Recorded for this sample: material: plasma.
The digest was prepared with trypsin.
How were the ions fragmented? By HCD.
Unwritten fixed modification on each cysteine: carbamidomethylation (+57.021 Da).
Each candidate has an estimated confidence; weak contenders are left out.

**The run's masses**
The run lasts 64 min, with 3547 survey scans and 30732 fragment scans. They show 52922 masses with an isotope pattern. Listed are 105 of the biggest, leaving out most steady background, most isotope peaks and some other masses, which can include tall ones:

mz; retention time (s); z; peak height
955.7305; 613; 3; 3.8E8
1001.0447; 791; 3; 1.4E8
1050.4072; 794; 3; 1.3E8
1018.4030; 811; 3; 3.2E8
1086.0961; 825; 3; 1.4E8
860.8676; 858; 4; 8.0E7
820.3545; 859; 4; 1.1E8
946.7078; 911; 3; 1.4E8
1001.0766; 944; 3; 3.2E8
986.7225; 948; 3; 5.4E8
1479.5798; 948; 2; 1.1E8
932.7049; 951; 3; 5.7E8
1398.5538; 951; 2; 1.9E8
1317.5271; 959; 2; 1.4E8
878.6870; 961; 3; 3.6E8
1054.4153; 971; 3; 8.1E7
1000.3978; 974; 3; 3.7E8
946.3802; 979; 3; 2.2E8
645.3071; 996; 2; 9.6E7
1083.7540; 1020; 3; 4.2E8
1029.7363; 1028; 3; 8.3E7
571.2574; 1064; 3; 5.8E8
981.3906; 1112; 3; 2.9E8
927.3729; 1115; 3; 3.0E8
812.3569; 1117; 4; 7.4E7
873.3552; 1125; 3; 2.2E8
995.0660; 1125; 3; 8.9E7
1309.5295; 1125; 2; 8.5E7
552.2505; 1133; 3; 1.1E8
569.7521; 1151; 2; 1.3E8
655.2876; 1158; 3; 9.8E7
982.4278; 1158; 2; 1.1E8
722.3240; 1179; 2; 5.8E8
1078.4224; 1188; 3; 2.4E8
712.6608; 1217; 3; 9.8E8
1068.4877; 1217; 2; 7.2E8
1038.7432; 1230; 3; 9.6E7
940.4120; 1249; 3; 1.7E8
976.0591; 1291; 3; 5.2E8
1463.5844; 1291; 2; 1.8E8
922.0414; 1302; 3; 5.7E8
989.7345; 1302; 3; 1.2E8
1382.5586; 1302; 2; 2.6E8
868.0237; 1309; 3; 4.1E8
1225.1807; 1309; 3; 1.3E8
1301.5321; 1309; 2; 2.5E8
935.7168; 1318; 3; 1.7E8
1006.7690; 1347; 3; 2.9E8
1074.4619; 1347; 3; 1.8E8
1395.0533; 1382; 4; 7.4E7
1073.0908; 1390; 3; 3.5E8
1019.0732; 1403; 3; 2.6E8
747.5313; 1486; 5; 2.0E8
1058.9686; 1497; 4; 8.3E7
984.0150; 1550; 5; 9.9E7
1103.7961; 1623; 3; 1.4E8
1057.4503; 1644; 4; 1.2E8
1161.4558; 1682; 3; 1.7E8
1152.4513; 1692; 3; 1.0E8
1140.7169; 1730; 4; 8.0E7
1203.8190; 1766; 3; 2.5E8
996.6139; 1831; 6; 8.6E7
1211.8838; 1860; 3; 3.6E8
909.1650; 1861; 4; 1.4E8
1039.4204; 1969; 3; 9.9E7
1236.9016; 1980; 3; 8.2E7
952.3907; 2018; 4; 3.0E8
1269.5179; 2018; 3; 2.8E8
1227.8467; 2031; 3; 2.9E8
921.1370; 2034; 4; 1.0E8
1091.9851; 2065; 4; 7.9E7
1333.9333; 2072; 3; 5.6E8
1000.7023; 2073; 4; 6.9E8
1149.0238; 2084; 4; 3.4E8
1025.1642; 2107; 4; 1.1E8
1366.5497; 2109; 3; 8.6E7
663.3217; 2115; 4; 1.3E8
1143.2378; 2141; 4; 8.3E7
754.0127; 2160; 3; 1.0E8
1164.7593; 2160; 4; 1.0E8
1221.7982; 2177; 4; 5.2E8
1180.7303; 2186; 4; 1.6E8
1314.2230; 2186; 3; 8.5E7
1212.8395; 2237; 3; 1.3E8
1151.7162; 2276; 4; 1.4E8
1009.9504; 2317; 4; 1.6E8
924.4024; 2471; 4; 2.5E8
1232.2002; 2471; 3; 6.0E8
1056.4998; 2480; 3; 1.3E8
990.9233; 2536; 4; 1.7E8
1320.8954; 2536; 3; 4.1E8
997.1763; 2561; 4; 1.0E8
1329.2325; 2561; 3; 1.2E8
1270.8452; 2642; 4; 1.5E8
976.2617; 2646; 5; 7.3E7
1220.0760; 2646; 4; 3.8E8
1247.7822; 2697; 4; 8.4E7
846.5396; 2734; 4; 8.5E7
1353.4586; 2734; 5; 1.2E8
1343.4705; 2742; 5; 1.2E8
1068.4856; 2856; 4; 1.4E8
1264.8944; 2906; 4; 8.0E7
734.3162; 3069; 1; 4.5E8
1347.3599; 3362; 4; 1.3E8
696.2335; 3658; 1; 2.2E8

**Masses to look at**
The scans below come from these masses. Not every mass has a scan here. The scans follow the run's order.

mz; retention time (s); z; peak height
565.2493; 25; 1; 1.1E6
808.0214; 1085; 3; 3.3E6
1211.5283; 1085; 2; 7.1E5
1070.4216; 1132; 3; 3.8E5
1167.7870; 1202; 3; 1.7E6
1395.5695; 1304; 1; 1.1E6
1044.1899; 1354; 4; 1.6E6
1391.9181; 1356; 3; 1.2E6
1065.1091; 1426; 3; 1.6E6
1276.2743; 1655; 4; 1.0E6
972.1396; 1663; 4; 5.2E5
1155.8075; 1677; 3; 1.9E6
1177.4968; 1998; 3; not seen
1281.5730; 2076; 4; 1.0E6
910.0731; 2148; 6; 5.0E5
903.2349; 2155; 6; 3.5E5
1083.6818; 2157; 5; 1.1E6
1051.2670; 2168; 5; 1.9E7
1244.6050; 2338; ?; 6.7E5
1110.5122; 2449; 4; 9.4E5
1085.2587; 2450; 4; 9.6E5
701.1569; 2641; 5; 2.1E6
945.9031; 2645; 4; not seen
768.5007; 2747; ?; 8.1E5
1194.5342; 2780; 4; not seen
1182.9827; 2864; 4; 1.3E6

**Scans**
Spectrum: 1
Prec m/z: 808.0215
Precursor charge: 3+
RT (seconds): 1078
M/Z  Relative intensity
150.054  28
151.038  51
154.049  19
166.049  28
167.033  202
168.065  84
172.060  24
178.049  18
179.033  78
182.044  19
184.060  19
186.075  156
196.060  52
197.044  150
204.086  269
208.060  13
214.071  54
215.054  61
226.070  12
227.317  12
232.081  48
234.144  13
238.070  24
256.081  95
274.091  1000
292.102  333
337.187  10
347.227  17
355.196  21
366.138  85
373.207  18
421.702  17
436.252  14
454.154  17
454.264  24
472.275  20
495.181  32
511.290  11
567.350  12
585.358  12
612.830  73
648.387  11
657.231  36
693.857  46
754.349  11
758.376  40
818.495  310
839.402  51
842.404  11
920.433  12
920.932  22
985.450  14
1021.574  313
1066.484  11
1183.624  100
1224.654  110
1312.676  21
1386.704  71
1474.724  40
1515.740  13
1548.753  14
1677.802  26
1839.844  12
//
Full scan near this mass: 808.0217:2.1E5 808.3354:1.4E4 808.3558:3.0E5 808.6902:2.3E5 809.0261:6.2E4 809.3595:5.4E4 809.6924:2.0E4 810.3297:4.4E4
Marked peaks: {"234.144": "y2", "347.227": "y3", "648.387": "y6", "373.207": "b4", "472.275": "b5", "585.358": "b6", "355.196": "b4-H2O", "454.264": "b5-H2O", "567.350": "b6-H2O", "168.065": "HexNAc-2H2O oxonium", "186.075": "HexNAc-H2O oxonium", "204.086": "HexNAc oxonium", "274.091": "NeuAc-H2O oxonium", "292.102": "NeuAc oxonium", "366.138": "HexHexNAc oxonium", "511.290": "Y1++", "657.231": "HexHexNAcNeuAc oxonium", "818.495": "Y0", "1021.574": "Y1"}
Match: VATTVISK + O-linked sugar of composition HexNAc2Hex2NeuAc3 (+1603.551 Da) (site open)
Match probability: 90%

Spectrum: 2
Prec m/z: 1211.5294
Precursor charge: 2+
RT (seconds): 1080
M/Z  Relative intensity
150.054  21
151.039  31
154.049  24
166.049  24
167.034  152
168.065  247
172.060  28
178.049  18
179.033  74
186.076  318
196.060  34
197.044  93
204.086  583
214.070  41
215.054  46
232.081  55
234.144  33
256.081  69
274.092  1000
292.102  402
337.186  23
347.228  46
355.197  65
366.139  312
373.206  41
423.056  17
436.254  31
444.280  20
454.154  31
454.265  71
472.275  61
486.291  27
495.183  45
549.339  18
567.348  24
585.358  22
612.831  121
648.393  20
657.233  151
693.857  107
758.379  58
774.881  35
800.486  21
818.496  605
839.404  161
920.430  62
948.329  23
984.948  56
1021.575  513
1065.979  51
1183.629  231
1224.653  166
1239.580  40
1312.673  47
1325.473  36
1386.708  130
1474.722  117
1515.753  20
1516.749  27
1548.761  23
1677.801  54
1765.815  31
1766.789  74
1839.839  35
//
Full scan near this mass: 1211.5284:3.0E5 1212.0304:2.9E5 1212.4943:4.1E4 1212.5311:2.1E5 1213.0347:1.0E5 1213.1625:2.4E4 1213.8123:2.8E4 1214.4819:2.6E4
Marked peaks: {"234.144": "y2", "347.228": "y3", "648.393": "y6", "373.206": "b4", "472.275": "b5", "585.358": "b6", "355.197": "b4-H2O", "454.265": "b5-H2O", "567.348": "b6-H2O", "444.280": "a5", "168.065": "HexNAc-2H2O oxonium", "186.076": "HexNAc-H2O oxonium", "204.086": "HexNAc oxonium", "274.092": "NeuAc-H2O oxonium", "292.102": "NeuAc oxonium", "366.139": "HexHexNAc oxonium", "657.233": "HexHexNAcNeuAc oxonium", "818.496": "Y0", "1021.575": "Y1"}
Match: VATTVISK, carrying O-linked sugar of composition HexNAc2Hex2NeuAc3 (+1603.551 Da) at an undetermined site
Match probability: 90%

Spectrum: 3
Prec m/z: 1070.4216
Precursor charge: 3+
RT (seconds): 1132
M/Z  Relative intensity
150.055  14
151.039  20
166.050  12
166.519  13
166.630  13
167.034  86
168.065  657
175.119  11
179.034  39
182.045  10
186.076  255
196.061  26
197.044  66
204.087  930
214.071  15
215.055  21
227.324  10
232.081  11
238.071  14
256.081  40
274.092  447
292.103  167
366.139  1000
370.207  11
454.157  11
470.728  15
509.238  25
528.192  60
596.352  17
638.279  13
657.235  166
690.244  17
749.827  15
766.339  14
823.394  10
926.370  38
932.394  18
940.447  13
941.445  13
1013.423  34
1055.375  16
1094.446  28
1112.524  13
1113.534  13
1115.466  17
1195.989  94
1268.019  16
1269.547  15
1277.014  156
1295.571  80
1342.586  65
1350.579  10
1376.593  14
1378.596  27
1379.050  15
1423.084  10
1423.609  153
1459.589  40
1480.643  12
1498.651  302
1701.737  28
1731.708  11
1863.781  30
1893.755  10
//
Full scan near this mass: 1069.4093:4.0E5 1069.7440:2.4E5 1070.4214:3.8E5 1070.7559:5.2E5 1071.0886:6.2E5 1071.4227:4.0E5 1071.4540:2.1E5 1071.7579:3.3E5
Marked peaks: {"509.238": "y4", "638.279": "y5", "766.339": "y6", "926.370": "y7", "370.207": "b4", "168.065": "HexNAc-2H2O oxonium", "186.076": "HexNAc-H2O oxonium", "204.087": "HexNAc oxonium", "274.092": "NeuAc-H2O oxonium", "292.103": "NeuAc oxonium", "366.139": "HexHexNAc oxonium", "528.192": "Hex2HexNAc oxonium", "657.235": "HexHexNAcNeuAc oxonium", "749.827": "Y1++", "932.394": "Y3++", "1013.423": "Y4++", "1094.446": "Y5++", "1295.571": "Y0", "1498.651": "Y1", "1701.737": "Y2", "1863.781": "Y3"}
Match: GVN[+1913.6770]VCQETCTK
Match probability: 90%

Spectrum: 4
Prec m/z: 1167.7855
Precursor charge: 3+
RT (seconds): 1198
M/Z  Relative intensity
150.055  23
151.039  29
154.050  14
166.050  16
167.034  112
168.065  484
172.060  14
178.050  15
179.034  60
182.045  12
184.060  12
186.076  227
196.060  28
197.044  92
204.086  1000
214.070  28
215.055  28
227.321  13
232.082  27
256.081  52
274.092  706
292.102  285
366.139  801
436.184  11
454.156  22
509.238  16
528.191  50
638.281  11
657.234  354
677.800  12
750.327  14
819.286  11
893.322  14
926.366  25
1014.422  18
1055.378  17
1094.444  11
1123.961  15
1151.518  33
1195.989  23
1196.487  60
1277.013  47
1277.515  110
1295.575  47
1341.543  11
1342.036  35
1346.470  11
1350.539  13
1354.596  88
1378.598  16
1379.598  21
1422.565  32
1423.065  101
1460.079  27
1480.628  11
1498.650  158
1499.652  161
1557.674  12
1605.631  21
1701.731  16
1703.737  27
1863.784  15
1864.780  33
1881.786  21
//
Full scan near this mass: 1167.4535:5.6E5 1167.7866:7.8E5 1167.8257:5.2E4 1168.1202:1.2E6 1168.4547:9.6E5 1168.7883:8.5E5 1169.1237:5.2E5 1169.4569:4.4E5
Marked peaks: {"509.238": "y4", "638.281": "y5", "926.366": "y7", "168.065": "HexNAc-2H2O oxonium", "186.076": "HexNAc-H2O oxonium", "204.086": "HexNAc oxonium", "274.092": "NeuAc-H2O oxonium", "292.102": "NeuAc oxonium", "366.139": "HexHexNAc oxonium", "528.191": "Hex2HexNAc oxonium", "657.234": "HexHexNAcNeuAc oxonium", "1094.444": "Y5++", "1295.575": "Y0", "1498.650": "Y1", "1701.731": "Y2", "1863.784": "Y3", "1499.652": "Y1 isotope", "1864.780": "Y3 isotope"}
Match: GVN[+2204.7724]VCQETCTK picked at isotope +1
Match probability: 90%

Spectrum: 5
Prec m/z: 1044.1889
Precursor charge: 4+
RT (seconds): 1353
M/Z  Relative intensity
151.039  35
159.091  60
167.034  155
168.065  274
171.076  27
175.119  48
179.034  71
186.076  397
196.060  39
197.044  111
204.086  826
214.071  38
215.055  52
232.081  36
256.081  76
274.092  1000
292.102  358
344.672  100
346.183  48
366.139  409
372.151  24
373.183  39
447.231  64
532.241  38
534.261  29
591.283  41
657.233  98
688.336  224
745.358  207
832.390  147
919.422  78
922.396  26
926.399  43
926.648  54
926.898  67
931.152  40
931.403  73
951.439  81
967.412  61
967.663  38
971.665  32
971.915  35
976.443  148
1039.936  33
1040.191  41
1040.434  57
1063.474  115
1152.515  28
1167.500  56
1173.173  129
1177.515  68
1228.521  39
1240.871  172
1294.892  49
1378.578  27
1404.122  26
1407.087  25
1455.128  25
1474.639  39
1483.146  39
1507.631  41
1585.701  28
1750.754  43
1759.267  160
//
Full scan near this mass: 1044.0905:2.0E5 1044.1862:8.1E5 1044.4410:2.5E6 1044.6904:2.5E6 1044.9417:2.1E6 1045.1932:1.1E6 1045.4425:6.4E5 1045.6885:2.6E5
Marked peaks: {"175.119": "y1", "346.183": "y3", "447.231": "y4", "534.261": "y5", "591.283": "y6", "688.336": "y7", "344.672": "y7++", "745.358": "y8", "373.183": "y8++", "832.390": "y9", "919.422": "y10", "976.443": "y11", "1063.474": "y12", "532.241": "y12++", "1177.515": "y13", "1152.515": "y24++", "1404.122": "y29++", "1483.146": "y31++", "926.898": "b19++", "1474.639": "y31-NH3++", "372.151": "b5-H2O", "1378.578": "b29-NH3++", "1407.087": "b30-NH3++", "168.065": "HexNAc-2H2O oxonium", "186.076": "HexNAc-H2O oxonium", "204.086": "HexNAc oxonium", "274.092": "NeuAc-H2O oxonium", "292.102": "NeuAc oxonium", "366.139": "HexHexNAc oxonium", "657.233": "HexHexNAcNeuAc oxonium", "1173.173": "Y0+++", "1240.871": "Y1+++", "1759.267": "Y0++", "159.091": "immonium W"}
Match: GGSTSYGTGSETESPRNPSSAGSWNSGSSGPGSTGNR with O-linked sugar of composition HexNAc1Hex1NeuAc1 (+656.228 Da) (unlocalised)
Match probability: 90%

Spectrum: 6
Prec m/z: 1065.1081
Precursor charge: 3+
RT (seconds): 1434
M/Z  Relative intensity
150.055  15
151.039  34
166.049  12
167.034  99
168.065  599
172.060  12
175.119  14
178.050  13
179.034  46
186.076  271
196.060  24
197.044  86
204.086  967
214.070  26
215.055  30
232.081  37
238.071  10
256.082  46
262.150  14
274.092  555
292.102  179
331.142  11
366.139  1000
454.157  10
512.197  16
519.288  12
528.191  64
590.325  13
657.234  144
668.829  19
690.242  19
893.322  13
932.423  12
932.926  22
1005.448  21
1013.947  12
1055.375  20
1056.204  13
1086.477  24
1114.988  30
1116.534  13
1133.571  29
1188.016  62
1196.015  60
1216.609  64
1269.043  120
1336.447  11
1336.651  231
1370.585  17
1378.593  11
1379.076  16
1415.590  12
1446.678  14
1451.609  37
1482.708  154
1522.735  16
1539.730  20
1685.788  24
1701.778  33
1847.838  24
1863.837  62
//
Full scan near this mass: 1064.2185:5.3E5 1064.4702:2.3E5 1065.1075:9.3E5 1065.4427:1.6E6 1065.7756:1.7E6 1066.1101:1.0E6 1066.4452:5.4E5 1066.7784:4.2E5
Marked peaks: {"175.119": "y1", "262.150": "y2", "519.288": "y5", "590.325": "y6", "331.142": "b3", "168.065": "HexNAc-2H2O oxonium", "186.076": "HexNAc-H2O oxonium", "204.086": "HexNAc oxonium", "274.092": "NeuAc-H2O oxonium", "292.102": "NeuAc oxonium", "366.139": "HexHexNAc oxonium", "512.197": "HexHexNAcFuc oxonium", "528.191": "Hex2HexNAc oxonium", "657.234": "HexHexNAcNeuAc oxonium", "668.829": "Y1++", "932.423": "Y4++", "1133.571": "Y0", "1336.651": "Y1", "1482.708": "Y1+Fuc", "1539.730": "Y2", "1685.788": "Y2+Fuc", "1701.778": "Y3", "1863.837": "Y4", "932.926": "Y4++ isotope"}
Match: GLCVN[+2059.7349]ASAVSR
Match probability: 90%

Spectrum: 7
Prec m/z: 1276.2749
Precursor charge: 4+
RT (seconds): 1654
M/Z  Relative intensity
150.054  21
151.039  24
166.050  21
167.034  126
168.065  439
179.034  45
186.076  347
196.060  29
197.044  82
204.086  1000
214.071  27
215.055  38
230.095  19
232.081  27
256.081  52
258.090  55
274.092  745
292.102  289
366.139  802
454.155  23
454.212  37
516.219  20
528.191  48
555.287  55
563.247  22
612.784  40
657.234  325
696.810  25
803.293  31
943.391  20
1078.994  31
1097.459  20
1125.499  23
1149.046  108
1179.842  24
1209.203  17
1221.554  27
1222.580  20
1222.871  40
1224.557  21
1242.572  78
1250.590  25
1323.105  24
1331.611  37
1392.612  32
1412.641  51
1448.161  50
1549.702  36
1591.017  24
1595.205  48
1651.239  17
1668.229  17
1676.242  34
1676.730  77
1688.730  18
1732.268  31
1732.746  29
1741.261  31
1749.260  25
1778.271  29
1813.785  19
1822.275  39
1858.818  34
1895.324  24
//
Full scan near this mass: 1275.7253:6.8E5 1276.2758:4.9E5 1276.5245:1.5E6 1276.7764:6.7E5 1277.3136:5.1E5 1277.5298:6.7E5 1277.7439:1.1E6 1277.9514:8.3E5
Marked peaks: no assignments
Match: unidentified

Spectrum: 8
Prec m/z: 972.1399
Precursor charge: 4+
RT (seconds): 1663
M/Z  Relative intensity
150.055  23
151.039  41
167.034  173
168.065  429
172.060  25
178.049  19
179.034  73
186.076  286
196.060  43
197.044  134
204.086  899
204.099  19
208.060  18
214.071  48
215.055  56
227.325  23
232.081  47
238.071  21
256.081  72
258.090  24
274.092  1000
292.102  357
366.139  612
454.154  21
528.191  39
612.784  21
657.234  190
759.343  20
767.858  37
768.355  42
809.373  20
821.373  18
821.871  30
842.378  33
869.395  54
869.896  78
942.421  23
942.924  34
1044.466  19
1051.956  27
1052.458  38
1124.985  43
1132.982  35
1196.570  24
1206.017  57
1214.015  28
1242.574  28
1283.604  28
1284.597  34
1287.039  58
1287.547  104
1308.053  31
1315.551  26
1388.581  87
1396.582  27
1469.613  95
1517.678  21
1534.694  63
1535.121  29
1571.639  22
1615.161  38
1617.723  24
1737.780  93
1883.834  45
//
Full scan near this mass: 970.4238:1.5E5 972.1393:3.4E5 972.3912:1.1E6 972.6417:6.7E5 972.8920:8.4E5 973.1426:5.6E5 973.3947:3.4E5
Marked peaks: no assignments
Match: unidentified

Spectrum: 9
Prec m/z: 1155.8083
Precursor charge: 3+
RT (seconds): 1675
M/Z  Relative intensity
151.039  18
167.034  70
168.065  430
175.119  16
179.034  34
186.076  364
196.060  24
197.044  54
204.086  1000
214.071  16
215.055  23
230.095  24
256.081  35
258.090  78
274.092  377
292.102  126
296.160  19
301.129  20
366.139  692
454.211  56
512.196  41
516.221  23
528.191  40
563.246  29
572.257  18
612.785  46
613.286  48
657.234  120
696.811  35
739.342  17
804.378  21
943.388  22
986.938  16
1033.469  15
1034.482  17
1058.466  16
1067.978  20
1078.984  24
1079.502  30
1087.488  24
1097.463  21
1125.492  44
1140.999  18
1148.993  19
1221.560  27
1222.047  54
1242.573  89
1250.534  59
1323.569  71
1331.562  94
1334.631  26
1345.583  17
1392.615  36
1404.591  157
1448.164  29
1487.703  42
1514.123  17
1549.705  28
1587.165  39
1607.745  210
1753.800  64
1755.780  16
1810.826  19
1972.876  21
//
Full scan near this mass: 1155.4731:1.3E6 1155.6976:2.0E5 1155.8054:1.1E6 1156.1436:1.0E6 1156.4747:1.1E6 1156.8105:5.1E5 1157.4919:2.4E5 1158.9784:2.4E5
Marked peaks: no assignments
Match: no reliable match

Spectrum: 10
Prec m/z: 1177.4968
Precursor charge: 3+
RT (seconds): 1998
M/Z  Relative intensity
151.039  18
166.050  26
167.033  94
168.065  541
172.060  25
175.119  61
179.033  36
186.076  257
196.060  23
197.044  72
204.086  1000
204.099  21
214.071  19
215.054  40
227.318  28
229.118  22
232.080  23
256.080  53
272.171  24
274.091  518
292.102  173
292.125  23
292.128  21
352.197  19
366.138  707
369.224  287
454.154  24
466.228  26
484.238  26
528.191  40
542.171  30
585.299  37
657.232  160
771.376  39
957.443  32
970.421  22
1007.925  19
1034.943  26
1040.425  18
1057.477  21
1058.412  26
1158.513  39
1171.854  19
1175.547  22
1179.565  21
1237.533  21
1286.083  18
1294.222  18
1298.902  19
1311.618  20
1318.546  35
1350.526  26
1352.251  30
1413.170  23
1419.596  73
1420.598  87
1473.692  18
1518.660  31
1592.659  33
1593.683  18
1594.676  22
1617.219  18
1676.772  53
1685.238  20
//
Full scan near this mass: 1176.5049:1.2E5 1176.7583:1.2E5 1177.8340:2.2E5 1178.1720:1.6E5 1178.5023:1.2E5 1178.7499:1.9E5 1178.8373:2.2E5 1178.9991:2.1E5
Marked peaks: {"175.119": "y1", "272.171": "y2", "369.224": "y3", "585.299": "y5", "771.376": "y6", "957.443": "y8", "1158.513": "y10", "1318.546": "y11", "1419.596": "y12", "1518.660": "y13", "970.421": "y17++", "229.118": "b2", "1058.412": "b8", "1350.526": "b10", "352.197": "y3-NH3", "1420.598": "y12 isotope"}
Match: VEYQCQSYYELQGSNYVTCSNGEWSEPPR
Match probability: 90%

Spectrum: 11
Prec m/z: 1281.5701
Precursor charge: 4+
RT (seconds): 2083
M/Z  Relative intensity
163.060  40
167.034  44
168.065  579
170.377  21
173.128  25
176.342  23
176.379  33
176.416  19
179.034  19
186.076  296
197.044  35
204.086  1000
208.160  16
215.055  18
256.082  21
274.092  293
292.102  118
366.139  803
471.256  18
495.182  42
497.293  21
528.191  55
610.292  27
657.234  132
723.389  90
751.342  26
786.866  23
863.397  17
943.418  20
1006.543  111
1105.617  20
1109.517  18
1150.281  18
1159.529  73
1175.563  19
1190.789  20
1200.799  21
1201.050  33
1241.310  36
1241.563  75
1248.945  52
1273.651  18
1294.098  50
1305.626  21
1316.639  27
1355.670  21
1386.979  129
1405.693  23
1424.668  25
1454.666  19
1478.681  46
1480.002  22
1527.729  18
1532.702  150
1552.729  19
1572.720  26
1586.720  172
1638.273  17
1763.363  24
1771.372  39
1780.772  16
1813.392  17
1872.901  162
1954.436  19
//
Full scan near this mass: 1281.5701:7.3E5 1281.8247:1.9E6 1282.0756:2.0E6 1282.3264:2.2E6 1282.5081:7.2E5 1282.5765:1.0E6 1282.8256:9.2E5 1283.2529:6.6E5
Marked peaks: {"497.293": "y4", "723.389": "y6", "1006.543": "y9", "1105.617": "y10", "1305.626": "y24++", "1405.693": "y26++", "471.256": "b5", "1527.729": "y28-NH3++", "173.128": "a2", "168.065": "HexNAc-2H2O oxonium", "186.076": "HexNAc-H2O oxonium", "204.086": "HexNAc oxonium", "366.139": "HexHexNAc oxonium", "528.191": "Hex2HexNAc oxonium", "1248.945": "Y1+++", "1316.639": "Y2+++", "1424.668": "Y4+++", "1478.681": "Y5+++", "1771.372": "Y0++", "1872.901": "Y1++"}
Match: SLGNVNFTVSAEALESQELCGTEVPSVPEHGRK with an N-glycan of about 1582 Da, composition not settled
Match probability: 90%

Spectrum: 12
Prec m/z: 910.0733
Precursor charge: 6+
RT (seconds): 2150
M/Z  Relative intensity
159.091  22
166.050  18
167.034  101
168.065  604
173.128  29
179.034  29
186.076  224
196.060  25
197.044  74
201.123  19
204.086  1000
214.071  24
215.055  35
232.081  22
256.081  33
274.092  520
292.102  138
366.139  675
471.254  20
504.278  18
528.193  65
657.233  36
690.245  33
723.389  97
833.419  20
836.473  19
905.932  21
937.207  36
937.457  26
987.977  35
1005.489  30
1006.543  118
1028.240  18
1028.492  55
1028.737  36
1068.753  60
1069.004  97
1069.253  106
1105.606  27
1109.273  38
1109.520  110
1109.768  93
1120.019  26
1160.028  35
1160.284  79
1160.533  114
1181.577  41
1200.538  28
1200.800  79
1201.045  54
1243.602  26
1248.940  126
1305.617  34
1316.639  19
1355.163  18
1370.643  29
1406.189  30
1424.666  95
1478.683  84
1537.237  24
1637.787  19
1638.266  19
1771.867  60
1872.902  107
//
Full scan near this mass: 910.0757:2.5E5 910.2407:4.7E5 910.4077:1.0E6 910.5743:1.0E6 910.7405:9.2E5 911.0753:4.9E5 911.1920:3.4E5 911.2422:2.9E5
Marked peaks: {"723.389": "y6", "1006.543": "y9", "1105.606": "y10", "1005.489": "y18++", "1305.617": "y24++", "1355.163": "y25++", "937.457": "y26+++", "201.123": "b2", "471.254": "b5", "833.419": "b8", "173.128": "a2", "168.065": "HexNAc-2H2O oxonium", "186.076": "HexNAc-H2O oxonium", "204.086": "HexNAc oxonium", "274.092": "NeuAc-H2O oxonium", "292.102": "NeuAc oxonium", "366.139": "HexHexNAc oxonium", "528.193": "Hex2HexNAc oxonium", "657.233": "HexHexNAcNeuAc oxonium", "1028.240": "Y3++++", "1068.753": "Y4++++", "1109.273": "Y5++++", "1248.940": "Y1+++", "1316.639": "Y2+++", "1370.643": "Y3+++", "1424.666": "Y4+++", "1478.683": "Y5+++", "1872.902": "Y1++", "1028.492": "Y3++++ isotope", "1028.737": "Y3++++ 2nd isotope", "1069.004": "Y4++++ isotope", "1069.253": "Y4++++ 2nd isotope", "1109.520": "Y5++++ isotope", "1109.768": "Y5++++ 2nd isotope"}
Match: SLGNVN[+1913.6770]FTVSAEALESQELCGTEVPSVPEHGRK
Match probability: 90%

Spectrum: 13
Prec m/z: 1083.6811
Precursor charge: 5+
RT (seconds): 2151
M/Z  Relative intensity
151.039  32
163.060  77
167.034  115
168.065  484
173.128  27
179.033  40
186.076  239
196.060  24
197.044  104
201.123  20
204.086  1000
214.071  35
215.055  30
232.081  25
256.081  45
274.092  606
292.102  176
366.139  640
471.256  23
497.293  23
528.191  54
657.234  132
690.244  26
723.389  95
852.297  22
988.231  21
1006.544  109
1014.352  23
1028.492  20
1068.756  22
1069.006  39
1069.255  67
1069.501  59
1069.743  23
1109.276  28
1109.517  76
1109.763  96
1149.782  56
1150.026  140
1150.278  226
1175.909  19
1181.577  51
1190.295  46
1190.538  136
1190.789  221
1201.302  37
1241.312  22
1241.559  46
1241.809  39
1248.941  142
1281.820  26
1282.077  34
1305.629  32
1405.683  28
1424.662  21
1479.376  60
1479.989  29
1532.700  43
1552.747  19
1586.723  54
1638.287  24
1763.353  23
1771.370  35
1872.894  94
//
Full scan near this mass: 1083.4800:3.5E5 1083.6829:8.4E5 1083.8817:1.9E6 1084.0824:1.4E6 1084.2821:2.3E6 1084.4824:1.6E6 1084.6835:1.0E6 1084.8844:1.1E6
Marked peaks: {"497.293": "y4", "723.389": "y6", "1006.544": "y9", "1552.747": "y14", "1305.629": "y24++", "1405.683": "y26++", "201.123": "b2", "471.256": "b5", "173.128": "a2", "168.065": "HexNAc-2H2O oxonium", "186.076": "HexNAc-H2O oxonium", "204.086": "HexNAc oxonium", "274.092": "NeuAc-H2O oxonium", "292.102": "NeuAc oxonium", "366.139": "HexHexNAc oxonium", "528.191": "Hex2HexNAc oxonium", "657.234": "HexHexNAcNeuAc oxonium", "1068.756": "Y4++++", "1248.941": "Y1+++", "1424.662": "Y4+++", "1771.370": "Y0++", "1872.894": "Y1++", "1069.006": "Y4++++ isotope", "1069.255": "Y4++++ 2nd isotope", "1069.501": "Y4++++ 3rd isotope"}
Match: SLGNVN[+1872.6505]FTVSAEALESQELCGTEVPSVPEHGRK
Match probability: 90%

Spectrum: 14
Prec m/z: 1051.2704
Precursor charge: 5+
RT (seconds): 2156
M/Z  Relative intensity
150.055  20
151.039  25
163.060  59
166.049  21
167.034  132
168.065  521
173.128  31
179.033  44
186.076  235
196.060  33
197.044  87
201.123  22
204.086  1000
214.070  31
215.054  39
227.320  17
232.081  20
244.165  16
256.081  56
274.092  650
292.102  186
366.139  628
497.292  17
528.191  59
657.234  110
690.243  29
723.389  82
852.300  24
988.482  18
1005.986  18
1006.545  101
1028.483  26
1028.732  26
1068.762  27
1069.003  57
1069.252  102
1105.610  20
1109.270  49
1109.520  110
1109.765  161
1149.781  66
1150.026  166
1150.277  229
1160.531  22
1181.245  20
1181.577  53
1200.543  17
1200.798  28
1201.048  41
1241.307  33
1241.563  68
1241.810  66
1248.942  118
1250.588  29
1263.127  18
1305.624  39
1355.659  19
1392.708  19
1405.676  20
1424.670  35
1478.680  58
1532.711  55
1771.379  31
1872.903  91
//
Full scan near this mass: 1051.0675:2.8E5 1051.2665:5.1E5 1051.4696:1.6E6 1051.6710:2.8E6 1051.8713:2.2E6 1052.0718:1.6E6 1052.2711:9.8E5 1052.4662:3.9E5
Marked peaks: {"497.292": "y4", "723.389": "y6", "1006.545": "y9", "1105.610": "y10", "1392.708": "y13", "1305.624": "y24++", "1405.676": "y26++", "201.123": "b2", "173.128": "a2", "168.065": "HexNAc-2H2O oxonium", "186.076": "HexNAc-H2O oxonium", "204.086": "HexNAc oxonium", "274.092": "NeuAc-H2O oxonium", "292.102": "NeuAc oxonium", "366.139": "HexHexNAc oxonium", "528.191": "Hex2HexNAc oxonium", "657.234": "HexHexNAcNeuAc oxonium", "1068.762": "Y4++++", "1109.270": "Y5++++", "1181.245": "Y0+++", "1248.942": "Y1+++", "1424.670": "Y4+++", "1478.680": "Y5+++", "1771.379": "Y0++", "1872.903": "Y1++", "1109.520": "Y5++++ isotope", "1109.765": "Y5++++ 2nd isotope", "1181.577": "Y0+++ isotope"}
Match: SLGNVN[+1710.5977]FTVSAEALESQELCGTEVPSVPEHGRK
Match probability: 90%

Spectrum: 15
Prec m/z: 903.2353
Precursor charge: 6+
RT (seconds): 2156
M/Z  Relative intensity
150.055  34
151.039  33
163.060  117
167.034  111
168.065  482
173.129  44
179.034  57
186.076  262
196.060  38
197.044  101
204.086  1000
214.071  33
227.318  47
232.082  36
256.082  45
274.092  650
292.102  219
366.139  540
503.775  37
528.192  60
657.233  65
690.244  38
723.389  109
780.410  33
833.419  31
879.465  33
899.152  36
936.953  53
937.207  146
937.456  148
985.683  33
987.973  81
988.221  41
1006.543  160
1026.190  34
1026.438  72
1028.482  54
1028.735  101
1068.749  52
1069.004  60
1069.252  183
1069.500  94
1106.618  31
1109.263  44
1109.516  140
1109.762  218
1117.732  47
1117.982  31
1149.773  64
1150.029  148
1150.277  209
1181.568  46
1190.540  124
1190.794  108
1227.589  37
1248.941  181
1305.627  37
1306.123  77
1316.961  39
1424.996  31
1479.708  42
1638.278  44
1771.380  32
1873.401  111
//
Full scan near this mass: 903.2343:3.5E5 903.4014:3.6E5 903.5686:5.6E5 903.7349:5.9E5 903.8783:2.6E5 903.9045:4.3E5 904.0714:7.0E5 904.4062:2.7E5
Marked peaks: no assignments
Match: no reliable match

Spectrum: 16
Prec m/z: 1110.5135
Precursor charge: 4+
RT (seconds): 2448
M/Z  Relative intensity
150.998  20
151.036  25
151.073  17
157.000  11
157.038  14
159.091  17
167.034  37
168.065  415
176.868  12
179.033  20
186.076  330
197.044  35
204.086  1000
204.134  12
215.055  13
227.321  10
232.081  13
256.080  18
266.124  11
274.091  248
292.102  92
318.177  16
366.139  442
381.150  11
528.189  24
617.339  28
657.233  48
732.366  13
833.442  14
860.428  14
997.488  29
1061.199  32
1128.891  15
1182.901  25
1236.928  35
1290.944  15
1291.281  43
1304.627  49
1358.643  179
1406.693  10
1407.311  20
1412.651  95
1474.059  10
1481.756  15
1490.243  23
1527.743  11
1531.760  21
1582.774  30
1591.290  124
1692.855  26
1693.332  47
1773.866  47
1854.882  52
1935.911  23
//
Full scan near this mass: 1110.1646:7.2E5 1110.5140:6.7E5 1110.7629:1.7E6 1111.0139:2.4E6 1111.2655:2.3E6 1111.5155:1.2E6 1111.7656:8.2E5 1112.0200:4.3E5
Marked peaks: {"204.134": "y2", "318.177": "y3", "617.339": "y5", "732.366": "y6", "860.428": "y7", "997.488": "y8", "168.065": "HexNAc-2H2O oxonium", "186.076": "HexNAc-H2O oxonium", "204.086": "HexNAc oxonium", "366.139": "HexHexNAc oxonium", "528.189": "Hex2HexNAc oxonium", "1061.199": "Y1+++", "1128.891": "Y2+++", "1182.901": "Y3+++", "1236.928": "Y4+++", "1290.944": "Y5+++", "1591.290": "Y1++", "1773.866": "Y3++", "1854.882": "Y4++", "1935.911": "Y5++", "266.124": "internal HQ", "381.150": "internal HQD", "159.091": "immonium W", "1291.281": "Y5+++ isotope"}
Match: EEQYNSTYRVVSVLTVLHQDWLNGK carrying about 1461 Da of N-glycan of unsettled composition
Match probability: 90%

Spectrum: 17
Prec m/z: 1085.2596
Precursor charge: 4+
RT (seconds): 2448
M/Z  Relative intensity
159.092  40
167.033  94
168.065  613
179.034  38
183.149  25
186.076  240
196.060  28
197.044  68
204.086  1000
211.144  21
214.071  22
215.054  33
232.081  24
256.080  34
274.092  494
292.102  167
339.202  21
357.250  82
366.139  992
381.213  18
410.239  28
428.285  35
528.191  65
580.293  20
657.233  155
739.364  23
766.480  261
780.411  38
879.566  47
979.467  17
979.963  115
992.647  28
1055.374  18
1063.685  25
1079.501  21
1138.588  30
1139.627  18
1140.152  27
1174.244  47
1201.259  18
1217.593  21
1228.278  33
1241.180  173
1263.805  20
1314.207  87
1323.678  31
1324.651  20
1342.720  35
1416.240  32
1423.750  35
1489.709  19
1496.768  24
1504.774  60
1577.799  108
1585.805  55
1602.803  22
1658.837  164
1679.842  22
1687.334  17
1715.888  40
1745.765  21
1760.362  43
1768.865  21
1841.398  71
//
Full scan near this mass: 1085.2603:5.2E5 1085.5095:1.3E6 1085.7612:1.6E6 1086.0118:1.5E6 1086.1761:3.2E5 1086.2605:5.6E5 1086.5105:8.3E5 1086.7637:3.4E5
Marked peaks: {"357.250": "y3", "428.285": "y4", "766.480": "y7", "879.566": "y8", "992.647": "y9", "1063.685": "y10", "1263.805": "y12", "168.065": "HexNAc-2H2O oxonium", "186.076": "HexNAc-H2O oxonium", "204.086": "HexNAc oxonium", "274.092": "NeuAc-H2O oxonium", "292.102": "NeuAc oxonium", "366.139": "HexHexNAc oxonium", "528.191": "Hex2HexNAc oxonium", "657.233": "HexHexNAcNeuAc oxonium", "1241.180": "Y1++", "1314.207": "Y1+Fuc++", "1342.720": "Y2++", "1423.750": "Y3++", "1504.774": "Y4++", "1585.805": "Y5++", "183.149": "internal IP-CO", "211.144": "internal IP", "339.202": "internal PLQ", "410.239": "internal PLQA"}
Match: IYSN[+2059.7349]HSALESLALIPLQAPLK
Match probability: 90%

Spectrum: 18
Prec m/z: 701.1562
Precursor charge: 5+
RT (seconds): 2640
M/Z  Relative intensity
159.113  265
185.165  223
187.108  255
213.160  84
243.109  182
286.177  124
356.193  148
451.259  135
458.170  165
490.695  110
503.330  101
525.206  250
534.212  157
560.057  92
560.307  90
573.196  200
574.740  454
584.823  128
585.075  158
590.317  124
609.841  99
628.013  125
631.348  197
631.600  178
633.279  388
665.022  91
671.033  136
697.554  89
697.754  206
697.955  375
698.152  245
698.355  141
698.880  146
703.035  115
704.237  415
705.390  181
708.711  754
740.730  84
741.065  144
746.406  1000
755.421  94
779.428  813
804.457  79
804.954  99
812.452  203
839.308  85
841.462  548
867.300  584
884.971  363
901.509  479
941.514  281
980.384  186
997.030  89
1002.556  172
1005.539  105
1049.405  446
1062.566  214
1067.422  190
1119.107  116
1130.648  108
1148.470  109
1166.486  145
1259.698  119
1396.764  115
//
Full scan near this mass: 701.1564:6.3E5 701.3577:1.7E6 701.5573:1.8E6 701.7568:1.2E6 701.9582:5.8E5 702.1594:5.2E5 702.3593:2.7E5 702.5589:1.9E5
Marked peaks: {"503.330": "y4", "705.390": "y6", "804.457": "y7", "901.509": "y8", "451.259": "y8++", "1002.556": "y9", "1130.648": "y10", "1259.698": "y11", "1396.764": "y12", "698.880": "y12++", "755.421": "y13++", "804.954": "y14++", "884.971": "y15++", "590.317": "y15+++", "941.514": "y16++", "628.013": "y16+++", "1005.539": "y17++", "1062.566": "y18++", "708.711": "y18+++", "1119.107": "y19++", "746.406": "y19+++", "779.428": "y20+++", "812.452": "y21+++", "841.462": "y22+++", "704.237": "b6", "867.300": "b7", "980.384": "b8", "1067.422": "b9", "1166.486": "b10", "997.030": "y17-NH3++", "1049.405": "b9-H2O", "1148.470": "b10-H2O", "839.308": "a7", "697.554": "precursor-H2O^5", "697.754": "precursor-NH3^5", "159.113": "internal SV-CO", "185.165": "internal VL-CO", "187.108": "internal SV", "213.160": "internal VL", "243.109": "internal NQ", "286.177": "internal SVV", "356.193": "internal LNQ", "458.170": "internal PCAE", "573.196": "internal PCAED", "697.955": "precursor-NH3^5 isotope", "698.152": "precursor-NH3^5 2nd isotope", "698.355": "precursor-NH3^5 3rd isotope"}
Match: MPCAEDYLSVVLNQLCVLHEKTPVSDRVTK
Match probability: 90%
Close rivals: PMCAEDYLSVVLNQLCVLHEKTPVSDRVTK (prob. 10%)
These differ by one swap of neighbours.

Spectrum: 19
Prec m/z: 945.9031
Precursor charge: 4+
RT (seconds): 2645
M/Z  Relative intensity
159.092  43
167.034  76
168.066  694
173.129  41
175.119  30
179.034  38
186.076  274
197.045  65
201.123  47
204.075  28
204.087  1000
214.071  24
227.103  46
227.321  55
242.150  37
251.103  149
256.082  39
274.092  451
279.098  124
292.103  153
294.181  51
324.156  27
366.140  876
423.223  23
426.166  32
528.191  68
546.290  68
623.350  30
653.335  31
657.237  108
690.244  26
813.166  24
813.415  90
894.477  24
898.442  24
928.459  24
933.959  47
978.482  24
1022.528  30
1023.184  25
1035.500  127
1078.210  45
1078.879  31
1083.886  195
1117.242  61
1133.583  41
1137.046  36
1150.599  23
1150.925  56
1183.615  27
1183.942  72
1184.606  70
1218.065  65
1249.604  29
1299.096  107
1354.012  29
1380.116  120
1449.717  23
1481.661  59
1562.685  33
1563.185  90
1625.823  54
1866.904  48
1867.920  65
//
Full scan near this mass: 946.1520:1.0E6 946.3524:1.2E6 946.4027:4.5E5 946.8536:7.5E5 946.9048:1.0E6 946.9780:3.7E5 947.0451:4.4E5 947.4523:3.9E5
Marked peaks: {"294.181": "y2", "653.335": "y5", "894.477": "y7", "1022.528": "y8", "242.150": "b3", "168.066": "HexNAc-2H2O oxonium", "186.076": "HexNAc-H2O oxonium", "204.087": "HexNAc oxonium", "274.092": "NeuAc-H2O oxonium", "292.103": "NeuAc oxonium", "366.140": "HexHexNAc oxonium", "528.191": "Hex2HexNAc oxonium", "657.237": "HexHexNAcNeuAc oxonium", "933.959": "Y0++", "1035.500": "Y1++", "1137.046": "Y2++", "1218.065": "Y3++", "1299.096": "Y4++", "1380.116": "Y5++", "1866.904": "Y0", "1867.920": "Y0 isotope"}
Match: LGACN[+1913.6770]DTLQQLMEVFK
Match probability: 90%

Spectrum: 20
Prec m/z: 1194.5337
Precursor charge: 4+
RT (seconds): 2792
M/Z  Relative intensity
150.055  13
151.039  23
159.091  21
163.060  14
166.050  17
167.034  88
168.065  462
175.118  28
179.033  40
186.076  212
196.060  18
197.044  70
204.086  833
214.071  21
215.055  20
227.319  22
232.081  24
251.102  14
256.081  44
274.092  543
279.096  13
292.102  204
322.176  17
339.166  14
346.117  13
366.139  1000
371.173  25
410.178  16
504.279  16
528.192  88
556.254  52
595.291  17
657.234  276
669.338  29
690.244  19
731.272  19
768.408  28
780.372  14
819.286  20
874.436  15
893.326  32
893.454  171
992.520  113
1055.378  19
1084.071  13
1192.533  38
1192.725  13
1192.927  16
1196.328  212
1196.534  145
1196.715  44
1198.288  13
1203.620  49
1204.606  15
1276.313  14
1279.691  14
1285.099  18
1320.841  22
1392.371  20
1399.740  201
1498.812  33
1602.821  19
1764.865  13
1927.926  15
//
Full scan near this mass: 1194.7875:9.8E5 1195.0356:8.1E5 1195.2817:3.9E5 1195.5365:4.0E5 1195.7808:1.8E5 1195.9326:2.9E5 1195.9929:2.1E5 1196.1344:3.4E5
Marked peaks: no assignments
Match: none found

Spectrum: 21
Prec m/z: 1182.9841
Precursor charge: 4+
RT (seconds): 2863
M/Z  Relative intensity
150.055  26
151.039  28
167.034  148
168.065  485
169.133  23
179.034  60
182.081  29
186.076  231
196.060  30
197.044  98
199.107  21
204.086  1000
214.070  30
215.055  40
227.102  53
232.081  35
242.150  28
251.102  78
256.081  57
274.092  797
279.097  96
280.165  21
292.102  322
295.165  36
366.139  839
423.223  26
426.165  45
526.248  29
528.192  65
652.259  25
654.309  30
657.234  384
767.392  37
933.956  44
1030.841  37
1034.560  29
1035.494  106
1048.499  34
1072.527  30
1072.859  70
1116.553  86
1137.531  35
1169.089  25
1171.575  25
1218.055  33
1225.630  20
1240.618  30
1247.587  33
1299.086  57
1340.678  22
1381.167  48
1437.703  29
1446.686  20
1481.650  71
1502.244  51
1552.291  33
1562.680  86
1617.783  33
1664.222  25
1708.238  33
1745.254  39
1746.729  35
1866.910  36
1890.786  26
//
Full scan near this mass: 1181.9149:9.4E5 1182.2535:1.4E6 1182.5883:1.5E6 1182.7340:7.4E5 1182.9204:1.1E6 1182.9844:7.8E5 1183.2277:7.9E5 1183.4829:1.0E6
Marked peaks: no assignments
Match: no confident match

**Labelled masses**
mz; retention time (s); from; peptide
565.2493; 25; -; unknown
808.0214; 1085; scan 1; VATTVISK plus O-linked sugar of composition HexNAc2Hex2NeuAc3 (+1603.551 Da), site not determined
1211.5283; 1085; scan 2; VATTVISK and O-linked sugar of composition HexNAc2Hex2NeuAc3 (+1603.551 Da), position not fixed by the fragments
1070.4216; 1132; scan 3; GVN[+1913.6770]VCQETCTK
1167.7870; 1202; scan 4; GVN[+2204.7724]VCQETCTK picked at isotope +1
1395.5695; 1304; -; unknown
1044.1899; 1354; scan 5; GGSTSYGTGSETESPRNPSSAGSWNSGSSGPGSTGNR with O-linked sugar of composition HexNAc1Hex1NeuAc1 (+656.228 Da) (unlocalised)
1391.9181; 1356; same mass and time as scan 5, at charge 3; GGSTSYGTGSETESPRNPSSAGSWNSGSSGPGSTGNR, carrying O-linked sugar of composition HexNAc1Hex1NeuAc1 (+656.228 Da) at an undetermined site
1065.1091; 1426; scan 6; GLCVN[+2059.7349]ASAVSR
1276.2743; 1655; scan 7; unknown
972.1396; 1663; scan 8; unknown
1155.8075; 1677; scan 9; unknown
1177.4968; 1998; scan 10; VEYQCQSYYELQGSNYVTCSNGEWSEPPR
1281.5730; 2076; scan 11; SLGNVNFTVSAEALESQELCGTEVPSVPEHGRK carrying about 1582 Da of N-glycan of unsettled composition
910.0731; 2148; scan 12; SLGNVN[+1913.6770]FTVSAEALESQELCGTEVPSVPEHGRK
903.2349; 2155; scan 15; unknown
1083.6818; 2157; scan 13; SLGNVN[+1872.6505]FTVSAEALESQELCGTEVPSVPEHGRK
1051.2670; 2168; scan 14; SLGNVN[+1710.5977]FTVSAEALESQELCGTEVPSVPEHGRK
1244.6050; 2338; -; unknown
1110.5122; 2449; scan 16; EEQYNSTYRVVSVLTVLHQDWLNGK with an N-glycan of about 1461 Da, composition not settled
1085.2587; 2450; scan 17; IYSN[+2059.7349]HSALESLALIPLQAPLK
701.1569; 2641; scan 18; MPCAEDYLSVVLNQLCVLHEKTPVSDRVTK
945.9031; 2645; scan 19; LGACN[+1913.6770]DTLQQLMEVFK
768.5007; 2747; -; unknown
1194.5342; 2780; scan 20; unknown
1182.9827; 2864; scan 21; unknown